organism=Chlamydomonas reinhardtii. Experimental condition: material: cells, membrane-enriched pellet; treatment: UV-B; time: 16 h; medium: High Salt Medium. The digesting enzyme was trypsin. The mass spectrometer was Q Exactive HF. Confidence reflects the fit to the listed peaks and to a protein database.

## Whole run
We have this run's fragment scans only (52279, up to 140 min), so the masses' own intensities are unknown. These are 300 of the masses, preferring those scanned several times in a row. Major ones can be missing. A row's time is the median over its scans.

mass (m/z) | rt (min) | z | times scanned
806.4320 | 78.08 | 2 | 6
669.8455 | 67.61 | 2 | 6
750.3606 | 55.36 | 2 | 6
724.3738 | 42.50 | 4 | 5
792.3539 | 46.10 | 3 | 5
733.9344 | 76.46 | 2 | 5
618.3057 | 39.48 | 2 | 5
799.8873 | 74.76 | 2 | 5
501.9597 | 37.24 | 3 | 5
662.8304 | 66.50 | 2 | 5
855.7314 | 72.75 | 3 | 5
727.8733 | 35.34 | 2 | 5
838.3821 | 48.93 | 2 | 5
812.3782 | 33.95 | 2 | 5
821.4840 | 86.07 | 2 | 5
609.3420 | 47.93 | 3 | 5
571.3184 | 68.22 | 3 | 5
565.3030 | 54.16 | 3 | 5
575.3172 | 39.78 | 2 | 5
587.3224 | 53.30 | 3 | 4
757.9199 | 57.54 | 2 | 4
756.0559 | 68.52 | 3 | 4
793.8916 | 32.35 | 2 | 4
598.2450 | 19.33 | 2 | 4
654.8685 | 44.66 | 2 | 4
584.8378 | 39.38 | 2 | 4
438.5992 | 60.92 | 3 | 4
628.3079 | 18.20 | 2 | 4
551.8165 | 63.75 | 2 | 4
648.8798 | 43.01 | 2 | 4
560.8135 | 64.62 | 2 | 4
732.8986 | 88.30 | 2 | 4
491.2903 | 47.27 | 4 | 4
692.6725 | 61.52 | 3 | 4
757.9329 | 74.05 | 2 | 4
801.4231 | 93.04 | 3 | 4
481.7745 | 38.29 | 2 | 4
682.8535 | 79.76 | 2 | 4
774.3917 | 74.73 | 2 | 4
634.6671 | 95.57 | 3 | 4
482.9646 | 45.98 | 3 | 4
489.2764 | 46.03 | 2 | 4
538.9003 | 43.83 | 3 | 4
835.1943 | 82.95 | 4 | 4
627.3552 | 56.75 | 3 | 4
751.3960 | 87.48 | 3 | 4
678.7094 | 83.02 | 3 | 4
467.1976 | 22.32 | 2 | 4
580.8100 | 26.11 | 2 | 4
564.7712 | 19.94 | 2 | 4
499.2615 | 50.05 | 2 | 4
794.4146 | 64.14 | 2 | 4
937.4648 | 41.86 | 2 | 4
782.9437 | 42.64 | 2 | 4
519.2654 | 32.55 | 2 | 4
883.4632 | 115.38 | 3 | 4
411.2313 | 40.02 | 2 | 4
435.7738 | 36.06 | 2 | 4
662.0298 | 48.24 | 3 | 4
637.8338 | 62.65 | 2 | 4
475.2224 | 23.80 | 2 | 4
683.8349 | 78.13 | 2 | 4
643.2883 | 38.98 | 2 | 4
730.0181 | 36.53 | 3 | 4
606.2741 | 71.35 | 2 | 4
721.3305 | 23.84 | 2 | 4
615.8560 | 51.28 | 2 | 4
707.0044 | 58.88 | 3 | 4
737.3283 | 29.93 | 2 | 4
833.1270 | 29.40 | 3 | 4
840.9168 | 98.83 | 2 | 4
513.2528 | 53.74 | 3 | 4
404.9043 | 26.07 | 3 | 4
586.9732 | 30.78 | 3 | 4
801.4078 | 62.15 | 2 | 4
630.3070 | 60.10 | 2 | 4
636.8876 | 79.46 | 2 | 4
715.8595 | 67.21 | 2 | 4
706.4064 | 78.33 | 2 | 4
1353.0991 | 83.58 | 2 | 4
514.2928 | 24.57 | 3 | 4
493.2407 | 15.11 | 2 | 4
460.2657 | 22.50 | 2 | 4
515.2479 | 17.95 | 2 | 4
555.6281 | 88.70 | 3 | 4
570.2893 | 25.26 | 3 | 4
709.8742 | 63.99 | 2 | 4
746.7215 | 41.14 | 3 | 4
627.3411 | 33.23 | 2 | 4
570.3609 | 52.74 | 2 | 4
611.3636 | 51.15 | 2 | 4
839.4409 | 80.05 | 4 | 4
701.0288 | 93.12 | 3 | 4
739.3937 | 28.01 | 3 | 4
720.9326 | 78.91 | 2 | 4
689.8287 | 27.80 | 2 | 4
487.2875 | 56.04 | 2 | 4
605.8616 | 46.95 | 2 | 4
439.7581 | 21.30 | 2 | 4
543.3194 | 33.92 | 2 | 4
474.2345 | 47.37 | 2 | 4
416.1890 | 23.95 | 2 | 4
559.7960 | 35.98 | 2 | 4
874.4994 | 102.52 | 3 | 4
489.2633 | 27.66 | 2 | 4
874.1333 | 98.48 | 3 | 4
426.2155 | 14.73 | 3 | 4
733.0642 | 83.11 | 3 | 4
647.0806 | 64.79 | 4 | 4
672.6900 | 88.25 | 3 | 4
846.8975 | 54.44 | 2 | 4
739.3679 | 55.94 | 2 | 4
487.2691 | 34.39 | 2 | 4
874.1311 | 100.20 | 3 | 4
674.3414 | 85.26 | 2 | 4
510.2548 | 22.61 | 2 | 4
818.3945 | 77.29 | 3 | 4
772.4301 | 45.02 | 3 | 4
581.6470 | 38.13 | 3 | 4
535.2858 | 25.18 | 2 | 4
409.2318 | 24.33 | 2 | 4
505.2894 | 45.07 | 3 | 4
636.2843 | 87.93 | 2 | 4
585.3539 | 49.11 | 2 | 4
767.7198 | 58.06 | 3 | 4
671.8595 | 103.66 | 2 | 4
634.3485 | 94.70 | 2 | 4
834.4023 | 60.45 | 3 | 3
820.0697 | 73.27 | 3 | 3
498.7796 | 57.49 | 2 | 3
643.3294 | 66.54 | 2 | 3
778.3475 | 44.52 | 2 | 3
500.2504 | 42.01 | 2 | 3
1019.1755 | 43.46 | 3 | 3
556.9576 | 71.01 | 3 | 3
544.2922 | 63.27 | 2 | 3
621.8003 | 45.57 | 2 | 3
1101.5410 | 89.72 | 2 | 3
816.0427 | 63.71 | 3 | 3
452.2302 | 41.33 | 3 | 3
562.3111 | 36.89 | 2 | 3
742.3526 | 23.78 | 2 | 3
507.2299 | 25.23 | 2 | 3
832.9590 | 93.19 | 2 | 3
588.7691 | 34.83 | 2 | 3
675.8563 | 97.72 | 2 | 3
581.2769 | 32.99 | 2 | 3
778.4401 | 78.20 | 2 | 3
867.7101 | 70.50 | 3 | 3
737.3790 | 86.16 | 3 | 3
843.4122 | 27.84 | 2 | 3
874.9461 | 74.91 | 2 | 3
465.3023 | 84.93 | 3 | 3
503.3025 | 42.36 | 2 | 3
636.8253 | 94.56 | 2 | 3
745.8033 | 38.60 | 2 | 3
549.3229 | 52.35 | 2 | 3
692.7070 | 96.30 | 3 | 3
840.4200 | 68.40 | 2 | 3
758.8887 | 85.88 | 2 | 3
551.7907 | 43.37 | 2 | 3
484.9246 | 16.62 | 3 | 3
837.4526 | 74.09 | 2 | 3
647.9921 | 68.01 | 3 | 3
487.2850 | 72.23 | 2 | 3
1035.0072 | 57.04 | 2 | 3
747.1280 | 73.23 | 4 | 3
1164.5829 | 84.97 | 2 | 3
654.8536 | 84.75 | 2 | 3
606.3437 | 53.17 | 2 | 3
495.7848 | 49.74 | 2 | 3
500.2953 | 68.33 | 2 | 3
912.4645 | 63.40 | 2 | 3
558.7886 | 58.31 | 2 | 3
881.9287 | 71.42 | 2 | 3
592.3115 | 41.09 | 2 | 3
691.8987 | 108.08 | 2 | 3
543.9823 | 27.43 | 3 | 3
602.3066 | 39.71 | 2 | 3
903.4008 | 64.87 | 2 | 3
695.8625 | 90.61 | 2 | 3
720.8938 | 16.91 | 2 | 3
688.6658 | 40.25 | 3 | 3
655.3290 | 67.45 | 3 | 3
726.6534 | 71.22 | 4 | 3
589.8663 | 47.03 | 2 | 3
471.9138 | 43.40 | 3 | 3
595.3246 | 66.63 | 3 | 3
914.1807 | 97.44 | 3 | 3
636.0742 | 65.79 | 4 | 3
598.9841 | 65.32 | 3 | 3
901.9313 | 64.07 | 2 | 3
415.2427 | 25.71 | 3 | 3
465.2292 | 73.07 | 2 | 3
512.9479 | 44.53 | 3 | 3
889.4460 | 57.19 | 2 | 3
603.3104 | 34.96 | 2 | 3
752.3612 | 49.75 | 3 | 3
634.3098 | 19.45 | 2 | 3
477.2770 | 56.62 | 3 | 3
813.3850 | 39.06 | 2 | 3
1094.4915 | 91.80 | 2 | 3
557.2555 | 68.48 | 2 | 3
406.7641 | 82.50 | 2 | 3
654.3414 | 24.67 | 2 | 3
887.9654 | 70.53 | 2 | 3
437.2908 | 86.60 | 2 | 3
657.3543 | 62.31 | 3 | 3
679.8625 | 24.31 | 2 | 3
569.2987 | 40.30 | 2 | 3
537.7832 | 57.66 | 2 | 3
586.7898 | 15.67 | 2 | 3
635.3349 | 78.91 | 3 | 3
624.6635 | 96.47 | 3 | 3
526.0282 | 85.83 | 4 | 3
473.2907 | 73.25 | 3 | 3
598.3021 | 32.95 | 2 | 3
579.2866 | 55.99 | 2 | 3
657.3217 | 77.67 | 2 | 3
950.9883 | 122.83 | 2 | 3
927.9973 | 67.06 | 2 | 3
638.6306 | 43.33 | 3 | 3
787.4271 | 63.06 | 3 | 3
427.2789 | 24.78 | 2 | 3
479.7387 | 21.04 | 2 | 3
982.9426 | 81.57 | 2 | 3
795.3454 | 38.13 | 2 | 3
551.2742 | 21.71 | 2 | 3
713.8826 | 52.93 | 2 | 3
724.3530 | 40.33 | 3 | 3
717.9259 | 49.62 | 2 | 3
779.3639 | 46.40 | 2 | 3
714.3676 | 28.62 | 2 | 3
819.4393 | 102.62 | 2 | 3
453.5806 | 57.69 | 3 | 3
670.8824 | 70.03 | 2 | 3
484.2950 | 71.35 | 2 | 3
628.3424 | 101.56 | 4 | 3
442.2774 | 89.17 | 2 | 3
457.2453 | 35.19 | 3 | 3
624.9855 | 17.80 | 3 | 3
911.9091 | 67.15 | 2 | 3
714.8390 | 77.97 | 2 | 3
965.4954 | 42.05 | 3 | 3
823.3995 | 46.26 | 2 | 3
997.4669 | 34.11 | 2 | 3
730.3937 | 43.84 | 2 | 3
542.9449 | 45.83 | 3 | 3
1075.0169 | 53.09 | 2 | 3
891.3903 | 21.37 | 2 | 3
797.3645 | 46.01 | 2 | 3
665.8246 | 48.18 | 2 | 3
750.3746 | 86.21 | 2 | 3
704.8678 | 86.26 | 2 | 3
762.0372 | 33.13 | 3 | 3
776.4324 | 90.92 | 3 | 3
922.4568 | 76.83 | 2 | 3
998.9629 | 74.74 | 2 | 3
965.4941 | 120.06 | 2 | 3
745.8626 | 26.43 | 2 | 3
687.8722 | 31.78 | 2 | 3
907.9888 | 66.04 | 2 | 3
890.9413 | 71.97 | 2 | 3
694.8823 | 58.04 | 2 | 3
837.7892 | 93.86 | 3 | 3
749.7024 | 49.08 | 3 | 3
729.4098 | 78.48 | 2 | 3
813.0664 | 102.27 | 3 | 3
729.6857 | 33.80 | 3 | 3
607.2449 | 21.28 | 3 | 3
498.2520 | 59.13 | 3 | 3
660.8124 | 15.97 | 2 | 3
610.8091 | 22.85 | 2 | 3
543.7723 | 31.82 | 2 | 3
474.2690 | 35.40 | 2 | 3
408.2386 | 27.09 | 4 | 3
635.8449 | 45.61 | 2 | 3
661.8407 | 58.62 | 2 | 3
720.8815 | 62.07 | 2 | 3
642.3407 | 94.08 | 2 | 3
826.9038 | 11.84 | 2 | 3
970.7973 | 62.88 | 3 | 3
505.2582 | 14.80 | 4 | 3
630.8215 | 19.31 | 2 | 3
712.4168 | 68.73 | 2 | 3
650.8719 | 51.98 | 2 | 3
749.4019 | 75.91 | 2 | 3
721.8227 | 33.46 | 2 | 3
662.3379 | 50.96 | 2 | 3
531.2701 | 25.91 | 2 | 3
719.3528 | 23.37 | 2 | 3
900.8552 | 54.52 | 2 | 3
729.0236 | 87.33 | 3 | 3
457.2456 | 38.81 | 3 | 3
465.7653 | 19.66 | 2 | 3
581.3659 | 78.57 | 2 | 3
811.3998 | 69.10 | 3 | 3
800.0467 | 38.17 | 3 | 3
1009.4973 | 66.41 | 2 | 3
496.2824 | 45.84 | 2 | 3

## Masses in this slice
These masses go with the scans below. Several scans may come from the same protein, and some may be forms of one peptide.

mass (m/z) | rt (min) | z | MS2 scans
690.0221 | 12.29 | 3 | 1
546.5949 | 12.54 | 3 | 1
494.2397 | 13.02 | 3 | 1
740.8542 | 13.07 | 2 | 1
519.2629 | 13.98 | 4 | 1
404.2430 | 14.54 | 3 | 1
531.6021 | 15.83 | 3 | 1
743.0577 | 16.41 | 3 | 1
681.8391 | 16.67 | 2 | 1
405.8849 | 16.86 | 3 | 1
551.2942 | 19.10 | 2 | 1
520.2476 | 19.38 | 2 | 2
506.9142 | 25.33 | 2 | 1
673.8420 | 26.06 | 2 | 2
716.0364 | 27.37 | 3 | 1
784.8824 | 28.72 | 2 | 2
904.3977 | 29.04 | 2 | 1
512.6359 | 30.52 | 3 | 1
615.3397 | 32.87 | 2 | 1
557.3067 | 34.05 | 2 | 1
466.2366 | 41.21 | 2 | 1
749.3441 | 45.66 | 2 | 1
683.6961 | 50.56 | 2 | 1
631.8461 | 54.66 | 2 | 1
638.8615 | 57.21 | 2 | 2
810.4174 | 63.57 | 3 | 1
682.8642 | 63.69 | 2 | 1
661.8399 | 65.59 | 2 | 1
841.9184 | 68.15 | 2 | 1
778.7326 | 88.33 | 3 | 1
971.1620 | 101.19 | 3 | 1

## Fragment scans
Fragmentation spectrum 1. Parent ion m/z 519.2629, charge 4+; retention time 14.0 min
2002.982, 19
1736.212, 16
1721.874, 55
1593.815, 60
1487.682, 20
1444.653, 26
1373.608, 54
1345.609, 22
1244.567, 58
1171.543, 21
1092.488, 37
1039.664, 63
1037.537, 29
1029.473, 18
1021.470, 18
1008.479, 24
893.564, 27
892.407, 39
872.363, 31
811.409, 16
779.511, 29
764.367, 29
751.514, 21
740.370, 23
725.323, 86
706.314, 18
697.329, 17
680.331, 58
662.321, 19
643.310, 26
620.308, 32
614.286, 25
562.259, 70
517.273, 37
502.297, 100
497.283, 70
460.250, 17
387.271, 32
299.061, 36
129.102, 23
Suggested sequence: AGSHQYSIREDEAKDLVR (99%)
Explained peaks: y3+ 387.271, y4+ 502.297, y15+++ 620.308, b16-NH3++ 892.407, b11+ 1244.567, a12+ 1345.609, b12+ 1373.608, b13+ 1444.653, y13+ 1593.815, y14+ 1721.874, y17+ 2002.982

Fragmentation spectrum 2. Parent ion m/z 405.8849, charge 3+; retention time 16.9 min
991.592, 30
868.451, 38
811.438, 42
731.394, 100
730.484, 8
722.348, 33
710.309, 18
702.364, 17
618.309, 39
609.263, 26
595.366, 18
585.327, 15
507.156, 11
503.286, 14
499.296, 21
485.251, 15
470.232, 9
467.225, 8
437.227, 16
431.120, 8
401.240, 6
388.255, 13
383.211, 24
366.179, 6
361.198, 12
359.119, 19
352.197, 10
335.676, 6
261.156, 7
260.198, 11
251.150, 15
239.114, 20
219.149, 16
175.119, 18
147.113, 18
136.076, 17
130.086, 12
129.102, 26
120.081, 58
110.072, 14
Suggested sequence: FVTHIDDGAIK (99%)
Explained peaks: immonium H 110.072, immonium F 120.081, y1-H2O+ 129.102, y1-NH3+ 130.086, y1+ 147.113, a2+ 219.149, internal-TH 239.114, internal-HI 251.150, y2+ 260.198, internal-THI 352.197, internal-DDGA 359.119, internal-HID 366.179, y4+ 388.255, internal-THID 467.225, b4+ 485.251, y5+ 503.286, y6+ 618.309, y7+ 731.394, y8+ 868.451

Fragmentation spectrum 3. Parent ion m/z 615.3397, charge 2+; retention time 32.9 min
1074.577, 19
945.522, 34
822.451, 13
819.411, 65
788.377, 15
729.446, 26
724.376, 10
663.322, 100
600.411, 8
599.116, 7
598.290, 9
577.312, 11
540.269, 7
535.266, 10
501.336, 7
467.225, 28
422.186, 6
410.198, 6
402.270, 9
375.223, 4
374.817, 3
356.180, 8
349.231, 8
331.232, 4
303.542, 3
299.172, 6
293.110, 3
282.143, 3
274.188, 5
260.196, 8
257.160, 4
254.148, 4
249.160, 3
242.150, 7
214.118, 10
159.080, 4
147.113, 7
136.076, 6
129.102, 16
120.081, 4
Suggested sequence: GVGASEEVVAALK (99%)
Explained peaks: a2+ 129.102, y1+ 147.113, b3+ 214.118, internal-VAA 242.150, y2+ 260.196, y3+ 331.232, y4+ 402.270, y5+ 501.336, y6+ 600.411, y7+ 729.446, y9+ 945.522

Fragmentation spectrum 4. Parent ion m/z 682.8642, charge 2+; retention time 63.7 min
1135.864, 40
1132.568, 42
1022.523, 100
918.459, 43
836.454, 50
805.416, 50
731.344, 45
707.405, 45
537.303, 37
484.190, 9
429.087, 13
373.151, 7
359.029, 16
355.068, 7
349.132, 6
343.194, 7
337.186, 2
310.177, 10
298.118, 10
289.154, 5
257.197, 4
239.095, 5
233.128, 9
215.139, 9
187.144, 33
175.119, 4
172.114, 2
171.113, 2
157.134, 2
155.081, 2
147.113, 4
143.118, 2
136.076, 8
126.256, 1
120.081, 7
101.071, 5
Suggested sequence: TIQWEGLGGLYK (99%)
Explained peaks: immonium Q 101.071, immonium Y 136.076, internal-GL-CO 143.118, y1+ 147.113, internal-GL 171.113, a2+ 187.144, b2+ 215.139, y2+ 310.177, b3+ 343.194, internal-WEG 373.151, y5+ 537.303, y7+ 707.405, y8+ 836.454, y9+ 1022.523, y10-H2O+ 1132.568

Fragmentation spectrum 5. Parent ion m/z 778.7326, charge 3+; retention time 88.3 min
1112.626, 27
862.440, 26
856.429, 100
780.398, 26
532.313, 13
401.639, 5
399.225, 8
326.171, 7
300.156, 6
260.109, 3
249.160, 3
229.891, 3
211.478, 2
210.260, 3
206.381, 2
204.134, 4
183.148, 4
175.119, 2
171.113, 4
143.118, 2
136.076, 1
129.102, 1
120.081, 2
Suggested sequence: GIEVLYLTEPIDEAC(+57.02)VTNLGK (90%)
Explained peaks: y1-H2O+ 129.102, immonium Y 136.076, a2+ 143.118, b2+ 171.113, y2+ 204.134, b3+ 300.156, internal-PID 326.171, b4+ 399.225, y5+ 532.313, y8+ 862.440

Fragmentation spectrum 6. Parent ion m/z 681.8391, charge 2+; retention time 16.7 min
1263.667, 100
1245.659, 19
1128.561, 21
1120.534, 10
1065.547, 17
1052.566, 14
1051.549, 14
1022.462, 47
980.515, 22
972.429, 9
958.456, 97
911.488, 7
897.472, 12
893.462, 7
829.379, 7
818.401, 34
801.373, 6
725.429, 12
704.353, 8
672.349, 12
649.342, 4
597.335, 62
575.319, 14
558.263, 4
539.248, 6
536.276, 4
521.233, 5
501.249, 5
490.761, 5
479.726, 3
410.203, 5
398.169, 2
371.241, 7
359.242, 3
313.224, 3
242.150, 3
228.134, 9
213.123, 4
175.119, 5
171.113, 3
Suggested sequence: VAGLGM(+15.99)NESELAR (99%)
Explained peaks: b2+ 171.113, y1+ 175.119, b3+ 228.134, internal-AGL 242.150, y3+ 359.242, y5+ 575.319, y6+ 704.353, y7-NH3+ 801.373, y7+ 818.401, y9-CH4SO+ 958.456, y9+ 1022.462, y11-CH4SO+ 1128.561

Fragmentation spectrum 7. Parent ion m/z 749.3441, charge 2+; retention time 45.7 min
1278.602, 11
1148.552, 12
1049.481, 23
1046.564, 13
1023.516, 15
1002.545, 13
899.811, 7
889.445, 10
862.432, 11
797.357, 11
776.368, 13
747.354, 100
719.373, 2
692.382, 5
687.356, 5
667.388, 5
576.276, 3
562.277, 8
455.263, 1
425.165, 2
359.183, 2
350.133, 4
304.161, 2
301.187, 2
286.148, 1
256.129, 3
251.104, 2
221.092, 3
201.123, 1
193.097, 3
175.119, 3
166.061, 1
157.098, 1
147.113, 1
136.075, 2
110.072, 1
Suggested sequence: GYEVC(+57.02)IVDNLC(+57.02)R (99%)
Explained peaks: immonium Y 136.075, y1+ 175.119, a2+ 193.097, b2+ 221.092, b3+ 350.133, y4+ 562.277, y6+ 776.368, y7+ 889.445, y8+ 1049.481, y9+ 1148.552

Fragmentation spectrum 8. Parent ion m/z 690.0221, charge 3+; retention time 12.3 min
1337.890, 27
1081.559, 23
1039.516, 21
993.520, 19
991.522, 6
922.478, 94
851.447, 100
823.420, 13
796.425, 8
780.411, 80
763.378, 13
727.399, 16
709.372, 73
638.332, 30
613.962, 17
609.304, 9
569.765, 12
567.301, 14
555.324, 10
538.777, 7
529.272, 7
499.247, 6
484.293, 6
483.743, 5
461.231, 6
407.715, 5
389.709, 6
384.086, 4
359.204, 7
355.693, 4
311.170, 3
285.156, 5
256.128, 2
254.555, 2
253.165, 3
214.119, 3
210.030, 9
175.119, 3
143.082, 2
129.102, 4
Suggested sequence: KAAAAAAATSSSSAAAAAAAHSPR (99%)
Explained peaks: internal-AA 143.082, y1+ 175.119, internal-AAA 214.119, b3-H2O+ 253.165, internal-AAAA 285.156, b9-NH3++ 355.693, y3+ 359.204, b6+ 484.293, b13-H2O++ 529.272, b7+ 555.324, y5+ 567.301, b15++ 609.304, y6+ 638.332, y7+ 709.372, b9+ 727.399, y8-NH3+ 763.378, y8+ 780.411, b10-H2O+ 796.425, y9+ 851.447, y10+ 922.478, y11+ 993.520

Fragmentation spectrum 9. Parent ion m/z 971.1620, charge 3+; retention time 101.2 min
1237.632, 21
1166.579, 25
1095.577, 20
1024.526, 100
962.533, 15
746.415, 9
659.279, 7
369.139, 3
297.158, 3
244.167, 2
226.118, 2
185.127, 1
Suggested sequence: IALGYDILSEAEEQAAAAAPQAAEAAAAPK (60%)
Explained peaks: b2+ 185.127, internal-PQ 226.118, y2+ 244.167, b7+ 746.415, y11+ 1024.526, y12+ 1095.577, y14+ 1237.632

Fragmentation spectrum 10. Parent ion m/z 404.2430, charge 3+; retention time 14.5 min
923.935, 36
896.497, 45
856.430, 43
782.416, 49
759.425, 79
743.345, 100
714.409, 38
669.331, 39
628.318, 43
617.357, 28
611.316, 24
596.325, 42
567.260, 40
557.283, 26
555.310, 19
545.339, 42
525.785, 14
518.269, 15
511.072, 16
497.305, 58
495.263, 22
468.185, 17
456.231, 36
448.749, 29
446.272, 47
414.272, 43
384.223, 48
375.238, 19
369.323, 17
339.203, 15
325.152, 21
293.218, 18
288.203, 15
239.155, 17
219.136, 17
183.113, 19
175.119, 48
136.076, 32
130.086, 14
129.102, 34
Suggested sequence: KPSALPSNVGLK (90%)
Explained peaks: y1-H2O+ 129.102, y1-NH3+ 130.086, b4+ 384.223, b5+ 497.305, y6+ 617.357, y7+ 714.409

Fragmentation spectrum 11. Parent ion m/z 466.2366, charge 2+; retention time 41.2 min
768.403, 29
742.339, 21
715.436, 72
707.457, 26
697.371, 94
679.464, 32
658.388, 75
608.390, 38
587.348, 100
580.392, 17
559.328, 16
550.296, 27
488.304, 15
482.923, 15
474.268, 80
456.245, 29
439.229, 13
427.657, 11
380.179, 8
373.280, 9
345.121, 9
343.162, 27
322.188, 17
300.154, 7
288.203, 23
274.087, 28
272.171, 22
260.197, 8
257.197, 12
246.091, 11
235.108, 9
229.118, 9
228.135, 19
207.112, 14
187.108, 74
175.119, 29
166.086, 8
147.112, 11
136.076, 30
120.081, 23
Suggested sequence: YAFVEFR (98%)
Explained peaks: immonium F 120.081, immonium Y 136.076, y1+ 175.119, a2+ 207.112, b2+ 235.108, y2+ 322.188, y4+ 550.296, y5+ 697.371, y6+ 768.403

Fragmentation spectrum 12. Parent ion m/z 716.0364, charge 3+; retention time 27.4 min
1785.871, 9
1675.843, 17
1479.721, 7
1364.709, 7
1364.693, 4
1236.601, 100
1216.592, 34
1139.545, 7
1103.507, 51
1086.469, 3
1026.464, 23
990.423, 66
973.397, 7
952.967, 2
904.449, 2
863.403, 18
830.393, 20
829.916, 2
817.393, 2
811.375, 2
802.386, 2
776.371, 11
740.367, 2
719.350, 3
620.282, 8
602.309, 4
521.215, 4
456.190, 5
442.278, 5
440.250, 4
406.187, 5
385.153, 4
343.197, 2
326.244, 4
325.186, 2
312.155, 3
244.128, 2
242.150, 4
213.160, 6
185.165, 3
Suggested sequence: LQTQPVDKPIYSGVVDC(+57.02)AR (99%)
Explained peaks: b2+ 242.150, internal-DK 244.128, internal-PVD 312.155, b3-H2O+ 325.186, b3+ 343.197, y3+ 406.187, internal-PVDK 440.250, y4+ 521.215, y5+ 620.282, y6+ 719.350, y13++ 740.367, y7+ 776.371, y15-NH3++ 829.916, y8+ 863.403, y9+ 1026.464, y10+ 1139.545, y11+ 1236.601, y12+ 1364.693, y13+ 1479.721, y15+ 1675.843
Likely co-fragmented peptide: LVIIC(+57.02)NNC(+57.02)PAVR [z=2] - b2+ 213.160, b3+ 326.244, y4+ 442.278, y5+ 602.309, y7+ 830.393, y8+ 990.423, y9+ 1103.507, y10+ 1216.592

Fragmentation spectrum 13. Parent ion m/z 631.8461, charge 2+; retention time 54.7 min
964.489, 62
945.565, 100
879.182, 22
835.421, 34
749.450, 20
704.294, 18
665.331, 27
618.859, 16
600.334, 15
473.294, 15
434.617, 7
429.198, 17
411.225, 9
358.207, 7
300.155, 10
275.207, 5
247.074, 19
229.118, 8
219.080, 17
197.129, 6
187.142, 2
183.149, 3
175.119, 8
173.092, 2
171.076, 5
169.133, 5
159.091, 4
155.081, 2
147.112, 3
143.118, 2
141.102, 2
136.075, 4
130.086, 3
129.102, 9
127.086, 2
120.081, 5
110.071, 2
Suggested sequence: DMAPVVDFLKK (98%)
Explained peaks: immonium F 120.081, y1-H2O+ 129.102, y1-NH3+ 130.086, y1+ 147.112, a2+ 219.080, b2+ 247.074, y2+ 275.207, internal-PVVD 411.225, y8++ 473.294, y6+ 749.450, y8+ 945.565

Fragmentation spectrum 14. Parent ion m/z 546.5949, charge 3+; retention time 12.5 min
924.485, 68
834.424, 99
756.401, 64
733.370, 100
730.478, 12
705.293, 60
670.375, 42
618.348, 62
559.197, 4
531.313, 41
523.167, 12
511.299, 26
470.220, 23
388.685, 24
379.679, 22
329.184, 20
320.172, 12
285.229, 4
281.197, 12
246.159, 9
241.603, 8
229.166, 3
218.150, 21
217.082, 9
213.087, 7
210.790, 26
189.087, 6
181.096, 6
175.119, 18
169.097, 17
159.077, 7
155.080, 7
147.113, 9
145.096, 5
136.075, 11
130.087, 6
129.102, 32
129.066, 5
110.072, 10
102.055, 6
Suggested sequence: TC(+57.02)KEEGVTDSALEAK (99%)
Explained peaks: immonium E 102.055, y1-H2O+ 129.102, y1-NH3+ 130.087, y1+ 147.113, internal-SA 159.077, internal-TD-CO 189.087, internal-TD 217.082, y2+ 218.150, y3-H2O+ 329.184, y5+ 531.313, y6+ 618.348, b6+ 705.293, y7+ 733.370, y8+ 834.424

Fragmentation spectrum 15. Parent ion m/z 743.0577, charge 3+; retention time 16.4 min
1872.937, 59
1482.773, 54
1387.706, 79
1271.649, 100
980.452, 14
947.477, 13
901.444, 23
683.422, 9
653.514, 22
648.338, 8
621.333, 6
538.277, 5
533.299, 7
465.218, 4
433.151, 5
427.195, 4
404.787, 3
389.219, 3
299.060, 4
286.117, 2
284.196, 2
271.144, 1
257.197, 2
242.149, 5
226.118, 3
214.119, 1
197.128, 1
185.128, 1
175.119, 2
Suggested sequence: AAVIAGAHQHPGAVAVEDVTTGR (90%)
Explained peaks: y1+ 175.119, internal-IA 185.128, internal-PGA 226.118, b3+ 242.149, internal-AVI 284.196, y5+ 533.299, y6+ 648.338, y18++ 901.444, y9+ 947.477, y13+ 1271.649, y19+ 1872.937

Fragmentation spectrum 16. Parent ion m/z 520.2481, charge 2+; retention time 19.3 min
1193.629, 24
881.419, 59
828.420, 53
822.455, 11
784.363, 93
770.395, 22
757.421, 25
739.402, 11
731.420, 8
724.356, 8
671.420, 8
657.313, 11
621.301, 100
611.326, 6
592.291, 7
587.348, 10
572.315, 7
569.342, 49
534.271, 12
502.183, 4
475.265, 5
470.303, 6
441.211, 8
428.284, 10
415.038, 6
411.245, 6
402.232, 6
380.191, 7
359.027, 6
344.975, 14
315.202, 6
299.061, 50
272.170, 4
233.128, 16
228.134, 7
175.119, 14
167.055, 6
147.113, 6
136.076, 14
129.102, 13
Suggested sequence: SAPYSMIDR (99%)
Explained peaks: immonium Y 136.076, y1+ 175.119, a3+ 228.134, y7++ 441.211, y4+ 534.271, y5+ 621.301, y6+ 784.363, y7+ 881.419

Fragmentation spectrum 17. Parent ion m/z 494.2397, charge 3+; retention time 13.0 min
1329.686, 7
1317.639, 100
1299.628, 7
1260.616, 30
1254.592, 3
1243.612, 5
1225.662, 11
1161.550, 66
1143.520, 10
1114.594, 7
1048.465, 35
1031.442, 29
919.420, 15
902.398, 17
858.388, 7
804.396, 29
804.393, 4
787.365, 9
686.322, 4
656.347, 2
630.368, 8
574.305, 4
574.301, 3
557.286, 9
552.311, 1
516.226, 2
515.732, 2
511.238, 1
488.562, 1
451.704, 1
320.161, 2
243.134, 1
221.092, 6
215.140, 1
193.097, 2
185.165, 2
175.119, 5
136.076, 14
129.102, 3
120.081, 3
Suggested sequence: YGVIEDTENRER (99%)
Explained peaks: immonium Y 136.076, y1+ 175.119, a2+ 193.097, internal-IE-CO 215.140, b2+ 221.092, internal-IE 243.134, b3+ 320.161, y7-NH3++ 451.704, prec-NH3+++ 488.562, y8-H2O++ 515.732, y8-NH3++ 516.226, y4+ 574.305, y5-NH3+ 686.322, y6-NH3+ 787.365, y6+ 804.396, y7-NH3+ 902.398, y7+ 919.420, y8-NH3+ 1031.442, y8+ 1048.465, y9+ 1161.550, y10+ 1260.616, y11-H2O+ 1299.628, y11+ 1317.639

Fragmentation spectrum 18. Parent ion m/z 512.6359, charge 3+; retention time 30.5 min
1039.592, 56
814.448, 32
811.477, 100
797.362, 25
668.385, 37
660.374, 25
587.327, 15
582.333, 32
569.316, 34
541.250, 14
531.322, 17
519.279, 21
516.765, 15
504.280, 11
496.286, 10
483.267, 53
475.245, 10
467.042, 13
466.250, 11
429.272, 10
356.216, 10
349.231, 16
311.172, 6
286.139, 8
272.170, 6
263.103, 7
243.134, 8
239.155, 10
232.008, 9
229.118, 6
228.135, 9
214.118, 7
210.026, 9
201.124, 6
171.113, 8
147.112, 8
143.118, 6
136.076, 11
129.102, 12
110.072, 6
Suggested sequence: LGLNVEVTKVPNPR (90%)
Explained peaks: a2+ 143.118, b2+ 171.113, y2+ 272.170, internal-VPN 311.172, y4+ 483.267, y5+ 582.333, y7+ 811.477, y9+ 1039.592

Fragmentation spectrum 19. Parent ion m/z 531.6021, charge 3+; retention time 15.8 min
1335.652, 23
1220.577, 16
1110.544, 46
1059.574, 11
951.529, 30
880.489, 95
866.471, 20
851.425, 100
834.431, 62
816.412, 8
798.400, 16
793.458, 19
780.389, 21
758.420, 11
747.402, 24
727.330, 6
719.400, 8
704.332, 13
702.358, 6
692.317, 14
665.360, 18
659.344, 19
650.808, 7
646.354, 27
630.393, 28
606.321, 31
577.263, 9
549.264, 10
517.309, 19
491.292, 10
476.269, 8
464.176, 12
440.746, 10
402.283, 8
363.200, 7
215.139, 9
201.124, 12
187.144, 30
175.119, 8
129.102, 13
Suggested sequence: (+42.01)-SKPQEDFLDKTSR (99%)
Explained peaks: y1+ 175.119, y3+ 363.200, y4+ 491.292, y5+ 606.321, y6+ 719.400, b6+ 727.330, y7+ 866.471, y9+ 1110.544, y10-H2O+ 1220.577, y11+ 1335.652

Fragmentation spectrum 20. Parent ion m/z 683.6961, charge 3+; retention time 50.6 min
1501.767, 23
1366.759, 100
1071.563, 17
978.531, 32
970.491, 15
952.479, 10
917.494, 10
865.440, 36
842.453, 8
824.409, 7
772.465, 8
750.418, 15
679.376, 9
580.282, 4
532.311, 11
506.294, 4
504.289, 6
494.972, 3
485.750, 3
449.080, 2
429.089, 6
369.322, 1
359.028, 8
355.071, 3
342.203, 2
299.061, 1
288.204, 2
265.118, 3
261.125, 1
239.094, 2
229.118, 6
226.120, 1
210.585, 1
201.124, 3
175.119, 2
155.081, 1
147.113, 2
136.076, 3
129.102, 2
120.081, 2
Suggested sequence: unassigned
Seems to contain ions of: VEIKQQDEVIDAFGNTIK [z=3] - y1+ 147.113, b2+ 229.118, b3+ 342.203, y5+ 532.311, y6+ 679.376, y7+ 750.418, y8+ 865.440, b8+ 970.491, y9+ 978.531

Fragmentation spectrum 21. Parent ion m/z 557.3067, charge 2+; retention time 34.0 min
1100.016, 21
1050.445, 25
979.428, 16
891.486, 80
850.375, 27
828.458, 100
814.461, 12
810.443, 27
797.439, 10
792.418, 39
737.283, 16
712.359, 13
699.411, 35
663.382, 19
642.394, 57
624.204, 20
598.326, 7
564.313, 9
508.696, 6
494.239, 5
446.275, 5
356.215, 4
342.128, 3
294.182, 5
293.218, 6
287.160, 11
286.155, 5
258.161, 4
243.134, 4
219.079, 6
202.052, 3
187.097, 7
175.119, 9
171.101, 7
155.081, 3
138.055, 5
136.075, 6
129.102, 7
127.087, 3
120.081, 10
Suggested sequence: VWEGPVGTLR (95%)
Explained peaks: y1+ 175.119, a2+ 258.161, b2+ 286.155, y4+ 446.275, y6+ 642.394, y7+ 699.411, y8-H2O+ 810.443, y8+ 828.458

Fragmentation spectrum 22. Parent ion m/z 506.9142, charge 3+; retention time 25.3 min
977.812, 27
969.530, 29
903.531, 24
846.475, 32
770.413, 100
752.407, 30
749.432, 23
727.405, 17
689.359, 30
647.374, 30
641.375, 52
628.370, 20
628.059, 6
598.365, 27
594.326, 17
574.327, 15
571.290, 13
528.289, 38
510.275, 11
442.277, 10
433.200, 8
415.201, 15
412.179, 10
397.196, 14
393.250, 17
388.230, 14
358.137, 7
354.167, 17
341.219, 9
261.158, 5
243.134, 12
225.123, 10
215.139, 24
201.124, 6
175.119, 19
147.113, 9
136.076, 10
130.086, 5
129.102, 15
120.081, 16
Suggested sequence: TIYYM(+15.99)AADSVAAAR (90%)
Explained peaks: immonium Y 136.076, y1+ 175.119, b2+ 215.139, y4+ 388.230, y6+ 574.327, y7+ 689.359

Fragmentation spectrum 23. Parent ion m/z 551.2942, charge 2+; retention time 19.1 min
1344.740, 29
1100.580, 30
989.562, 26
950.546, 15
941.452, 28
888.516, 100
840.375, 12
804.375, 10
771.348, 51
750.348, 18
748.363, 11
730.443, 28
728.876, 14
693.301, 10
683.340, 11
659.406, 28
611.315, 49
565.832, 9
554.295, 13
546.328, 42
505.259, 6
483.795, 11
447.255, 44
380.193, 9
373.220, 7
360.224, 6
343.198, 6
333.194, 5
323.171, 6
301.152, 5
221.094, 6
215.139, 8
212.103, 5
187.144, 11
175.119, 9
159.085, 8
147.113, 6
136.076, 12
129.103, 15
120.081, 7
Suggested sequence: LSGAQPGRMGK (25%); else AASARAAADAAR (10%)
The fragments do not clearly separate these candidates.
Explained peaks, taking the likeliest candidate: y1-H2O+ 129.103, y1+ 147.113, b6+ 554.295, b7+ 611.315

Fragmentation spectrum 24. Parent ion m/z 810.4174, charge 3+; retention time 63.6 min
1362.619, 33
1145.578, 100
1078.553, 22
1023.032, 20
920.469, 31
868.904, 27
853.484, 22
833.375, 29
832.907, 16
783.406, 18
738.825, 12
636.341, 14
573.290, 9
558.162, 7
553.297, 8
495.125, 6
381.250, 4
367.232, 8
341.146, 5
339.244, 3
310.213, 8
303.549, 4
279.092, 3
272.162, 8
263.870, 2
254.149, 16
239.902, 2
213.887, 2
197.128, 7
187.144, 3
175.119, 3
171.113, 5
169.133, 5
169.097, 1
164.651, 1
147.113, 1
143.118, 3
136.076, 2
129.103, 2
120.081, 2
Suggested sequence: AVTIPVIASSGAGC(+57.02)PQHFSQVFR (90%)
Explained peaks: immonium F 120.081, a2+ 143.118, internal-PV-CO 169.133, b2+ 171.113, y1+ 175.119, internal-PV 197.128, b3-H2O+ 254.149, b3+ 272.162, internal-IPV 310.213, b4-H2O+ 367.232, internal-PVIA 381.250, y9++ 573.290, y5+ 636.341, y6+ 783.406, y7+ 920.469, y9+ 1145.578, y11+ 1362.619

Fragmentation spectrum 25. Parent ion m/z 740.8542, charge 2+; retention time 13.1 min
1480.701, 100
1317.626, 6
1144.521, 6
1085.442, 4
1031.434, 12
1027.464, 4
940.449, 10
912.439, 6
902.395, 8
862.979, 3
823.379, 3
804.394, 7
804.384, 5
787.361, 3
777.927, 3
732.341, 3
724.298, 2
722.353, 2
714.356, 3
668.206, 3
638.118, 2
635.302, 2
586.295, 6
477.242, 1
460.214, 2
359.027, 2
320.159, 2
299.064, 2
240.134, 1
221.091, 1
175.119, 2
The same neutral mass as scan 17, in a different charge state and at about the same time. Shared peaks include scan 17's b2+, b3+, y1+, y6+ and y11+.
Suggested sequence: YGVIEDTENRER (99%)
Explained peaks: y1+ 175.119, b2+ 221.091, b3+ 320.159, y7++ 460.214, prec-NH3++ 732.341, y6-NH3+ 787.361, y6+ 804.394, y7-NH3+ 902.395, y8-NH3+ 1031.434, y9-NH3+ 1144.521, y11+ 1317.626, prec+ 1480.701

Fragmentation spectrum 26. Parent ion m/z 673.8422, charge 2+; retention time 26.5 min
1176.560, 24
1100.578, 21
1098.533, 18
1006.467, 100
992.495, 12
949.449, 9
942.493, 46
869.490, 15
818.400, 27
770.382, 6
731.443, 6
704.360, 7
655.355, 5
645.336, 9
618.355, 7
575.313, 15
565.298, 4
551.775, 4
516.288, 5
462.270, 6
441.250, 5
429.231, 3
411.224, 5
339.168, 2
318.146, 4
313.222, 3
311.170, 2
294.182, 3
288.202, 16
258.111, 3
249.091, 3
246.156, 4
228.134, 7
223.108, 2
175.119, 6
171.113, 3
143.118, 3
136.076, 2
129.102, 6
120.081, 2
Compared with scan 6, this peptide measures about 15.99 Da lighter. The peaks in common include that scan's b2+, b3+, y1+, y5+, y6+ and y7+. Shifted by that mass: scan 6's y9+ to 1006.467.
Suggested sequence: VAGLGMNESELAR (99%)
Explained peaks: a2+ 143.118, b2+ 171.113, y1+ 175.119, b3+ 228.134, y2+ 246.156, y5+ 575.313, y6+ 704.360, y7+ 818.400, y8+ 949.449, y9+ 1006.467, y11+ 1176.560

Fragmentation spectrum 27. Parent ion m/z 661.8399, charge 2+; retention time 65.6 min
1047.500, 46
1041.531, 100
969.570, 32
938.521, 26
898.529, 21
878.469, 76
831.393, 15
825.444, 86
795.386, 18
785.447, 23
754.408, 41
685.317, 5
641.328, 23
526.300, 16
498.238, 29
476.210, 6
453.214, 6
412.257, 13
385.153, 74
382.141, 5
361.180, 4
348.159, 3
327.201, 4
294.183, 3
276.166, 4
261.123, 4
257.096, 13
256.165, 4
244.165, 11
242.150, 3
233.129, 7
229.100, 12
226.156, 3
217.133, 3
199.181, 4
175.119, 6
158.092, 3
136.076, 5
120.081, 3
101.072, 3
Suggested sequence: C(+39.99)IQLAIDNPAPK (75%)
Explained peaks: immonium Q 101.072, y2-H2O+ 226.156, a2+ 229.100, internal-IQ 242.150, y2+ 244.165, b2+ 257.096, b3+ 385.153, y4+ 412.257, b4+ 498.238, y5+ 526.300, y6+ 641.328, y7+ 754.408, y8+ 825.444, y9+ 938.521

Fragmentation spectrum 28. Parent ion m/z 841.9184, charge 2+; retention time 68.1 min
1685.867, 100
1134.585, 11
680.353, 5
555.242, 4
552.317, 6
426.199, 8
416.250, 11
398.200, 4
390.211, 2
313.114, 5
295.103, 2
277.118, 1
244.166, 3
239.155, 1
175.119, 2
Suggested sequence: (-17.03)-QSNLEFLTSTYPTAK (90%)
Explained peaks: b3-H2O+ 295.103, b3+ 313.114, y4+ 416.250, b4+ 426.199, b5+ 555.242

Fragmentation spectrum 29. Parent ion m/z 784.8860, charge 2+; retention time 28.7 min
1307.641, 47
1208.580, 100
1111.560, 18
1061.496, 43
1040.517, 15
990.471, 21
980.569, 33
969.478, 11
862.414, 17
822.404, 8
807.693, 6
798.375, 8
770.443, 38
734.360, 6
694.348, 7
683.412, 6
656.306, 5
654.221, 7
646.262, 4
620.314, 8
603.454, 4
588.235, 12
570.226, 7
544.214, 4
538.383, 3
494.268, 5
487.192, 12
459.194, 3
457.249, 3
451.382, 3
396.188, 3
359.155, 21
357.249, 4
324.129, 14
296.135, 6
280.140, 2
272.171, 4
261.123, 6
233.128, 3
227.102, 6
Suggested sequence: AAHITAEQFAAVPEN (99%)
Explained peaks: b3+ 280.140, y3+ 359.155, b5+ 494.268, b7+ 694.348, b8+ 822.404, b9+ 969.478, b10+ 1040.517, b11+ 1111.560

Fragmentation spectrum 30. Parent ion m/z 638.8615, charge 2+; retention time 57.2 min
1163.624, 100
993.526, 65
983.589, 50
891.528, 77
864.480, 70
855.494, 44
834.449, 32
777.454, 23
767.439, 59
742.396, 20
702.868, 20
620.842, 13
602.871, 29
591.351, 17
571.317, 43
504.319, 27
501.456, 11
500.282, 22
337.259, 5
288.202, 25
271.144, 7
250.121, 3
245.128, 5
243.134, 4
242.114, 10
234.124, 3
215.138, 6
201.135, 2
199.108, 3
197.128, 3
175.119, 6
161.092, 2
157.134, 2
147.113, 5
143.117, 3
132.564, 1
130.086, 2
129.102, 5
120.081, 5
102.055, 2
Suggested sequence: IGIESSVSPFLK (99%)
Explained peaks: immonium E 102.055, immonium F 120.081, y1-H2O+ 129.102, y1-NH3+ 130.086, a2+ 143.117, y1+ 147.113, y4+ 504.319, y5+ 591.351, y7+ 777.454, y8+ 864.480, y9+ 993.526, y11+ 1163.624

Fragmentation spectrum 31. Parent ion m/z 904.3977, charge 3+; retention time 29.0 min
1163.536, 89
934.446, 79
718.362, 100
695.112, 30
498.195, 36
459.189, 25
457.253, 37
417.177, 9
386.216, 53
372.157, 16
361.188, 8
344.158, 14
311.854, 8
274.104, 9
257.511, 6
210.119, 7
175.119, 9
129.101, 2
Suggested sequence: no peptide assigned

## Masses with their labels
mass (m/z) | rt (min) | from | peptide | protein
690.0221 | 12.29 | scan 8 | KAAAAAAATSSSSAAAAAAAHSPR | Uncharacterized protein (A0A2K3D8R8)
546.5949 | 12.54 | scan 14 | TC(+57.02)KEEGVTDSALEAK | Peroxisomal biogenesis factor 11 (A0A2K3D6X8)
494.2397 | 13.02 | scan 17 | YGVIEDTENRER | HSP90C
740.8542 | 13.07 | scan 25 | YGVIEDTENRER | HSP90C
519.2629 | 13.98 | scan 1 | AGSHQYSIREDEAKDLVR | HSP90C
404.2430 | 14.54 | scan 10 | KPSALPSNVGLK | Uncharacterized 341.7 kDa protein in psbD-psbC intergenic region (Q32065)
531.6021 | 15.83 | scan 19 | (+42.01)-SKPQEDFLDKTSR | Peroxisomal biogenesis factor 11 (A0A2K3D6X8)
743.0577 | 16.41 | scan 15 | AAVIAGAHQHPGAVAVEDVTTGR | DNA-directed RNA polymerase subunit (A0A2K3D4R2)
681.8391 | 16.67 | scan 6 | VAGLGM(+15.99)NESELAR | Methyltransferase type 11 domain-containing protein (A0A2K3DPB0)
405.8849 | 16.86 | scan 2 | FVTHIDDGAIK | Methyltransferase type 11 domain-containing protein (A0A2K3DPB0)
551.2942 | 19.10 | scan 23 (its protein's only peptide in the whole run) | LSGAQPGRMGK (only a guess) | Uncharacterized protein (A0A2K3D1A9), if the peptide is right (rests on one peptide)
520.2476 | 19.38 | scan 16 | SAPYSMIDR | SQD1
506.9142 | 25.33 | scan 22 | TIYYM(+15.99)AADSVAAAR | HSP90C
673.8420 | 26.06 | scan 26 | VAGLGMNESELAR | Methyltransferase type 11 domain-containing protein (A0A2K3DPB0)
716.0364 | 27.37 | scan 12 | LQTQPVDKPIYSGVVDC(+57.02)AR | Mitochondrial carrier protein (A0A2K3DQJ3)
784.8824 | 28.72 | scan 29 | AAHITAEQFAAVPEN | RRM domain-containing protein (A0A2K3CSA5)
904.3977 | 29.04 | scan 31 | unlabelled | -
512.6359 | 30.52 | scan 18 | LGLNVEVTKVPNPR | SQD1
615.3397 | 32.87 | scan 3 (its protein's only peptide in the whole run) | GVGASEEVVAALK | Uncharacterized protein (A0A2K3DA87) (rests on one peptide)
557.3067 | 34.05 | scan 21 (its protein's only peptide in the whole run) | VWEGPVGTLR | Amine oxidase domain-containing protein (A0A2K3DYX4) (rests on one peptide)
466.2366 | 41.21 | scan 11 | YAFVEFR | RRM domain-containing protein (A0A2K3CSA5)
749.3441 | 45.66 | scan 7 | GYEVC(+57.02)IVDNLC(+57.02)R | SQD1
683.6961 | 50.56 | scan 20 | unlabelled | -
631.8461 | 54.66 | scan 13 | DMAPVVDFLKK | HSP90C
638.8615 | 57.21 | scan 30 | IGIESSVSPFLK | DNA-directed RNA polymerase subunit (A0A2K3D4R2)
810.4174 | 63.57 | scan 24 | AVTIPVIASSGAGC(+57.02)PQHFSQVFR | Uncharacterized protein (A0A2K3D8R8)
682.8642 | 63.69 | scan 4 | TIQWEGLGGLYK | Mitochondrial carrier protein (A0A2K3DQJ3)
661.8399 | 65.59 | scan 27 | C(+39.99)IQLAIDNPAPK (uncertain) | SQD1, if the peptide is right
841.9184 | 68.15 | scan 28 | (-17.03)-QSNLEFLTSTYPTAK | Uncharacterized 341.7 kDa protein in psbD-psbC intergenic region (Q32065)
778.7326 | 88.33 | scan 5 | GIEVLYLTEPIDEAC(+57.02)VTNLGK | HSP90C
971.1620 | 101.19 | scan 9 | IALGYDILSEAEEQAAAAAPQAAEAAAAPK (uncertain) | HSP90C, if the peptide is right

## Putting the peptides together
- Scans 1, 5, 13, 17, 22 and 25: 5 peptides of Heat shock protein 90C (HSP90C, Q66T67). These scans cover residues 230-247, 500-511, 543-556, 568-588 and 626-636 of its 810 residues. Scan 9 may belong here too.
- Scans 2, 6 and 26: 2 peptides of Methyltransferase type 11 domain-containing protein (CHLRE_06g278236v5, A0A2K3DPB0). These scans cover residues 77-87 and 127-139 of its 266 residues.
- Scans 4 and 12: 2 peptides of Mitochondrial carrier protein (CHLRE_06g295400v5, A0A2K3DQJ3). These scans cover residues 49-67 and 69-80 of its 318 residues.
- Scans 7, 16 and 18: 3 peptides of UDP-sulfoquinovose synthase (SQD1, Q763T6). These scans cover residues 106-117, 183-191 and 395-408 of its 479 residues. Scan 27 may belong here too.
- Scans 8 and 24: 2 peptides of Uncharacterized protein (CHLRE_11g481500v5, A0A2K3D8R8). These scans cover residues 145-168 and 425-447 of its 483 residues.
- Scans 10 and 28: 2 peptides of Uncharacterized 341.7 kDa protein in psbD-psbC intergenic region (Q32065). These scans cover residues 1192-1206 and 1577-1588 of its 2971 residues.
- Scans 11 and 29: 2 peptides of RRM domain-containing protein (CHLRE_16g695450v5, A0A2K3CSA5). These scans cover residues 289-295 and 611-625 of its 625 residues.
- Scans 14 and 19: 2 peptides of Peroxisomal biogenesis factor 11 (CHLRE_12g540500v5, A0A2K3D6X8). These scans cover residues 2-14 and 162-176 of its 237 residues.
- Scans 15 and 30: 2 peptides of DNA-directed RNA polymerase subunit (CHLRE_12g529600v5, A0A2K3D4R2). These scans cover residues 626-648 and 1843-1854 of its 1909 residues.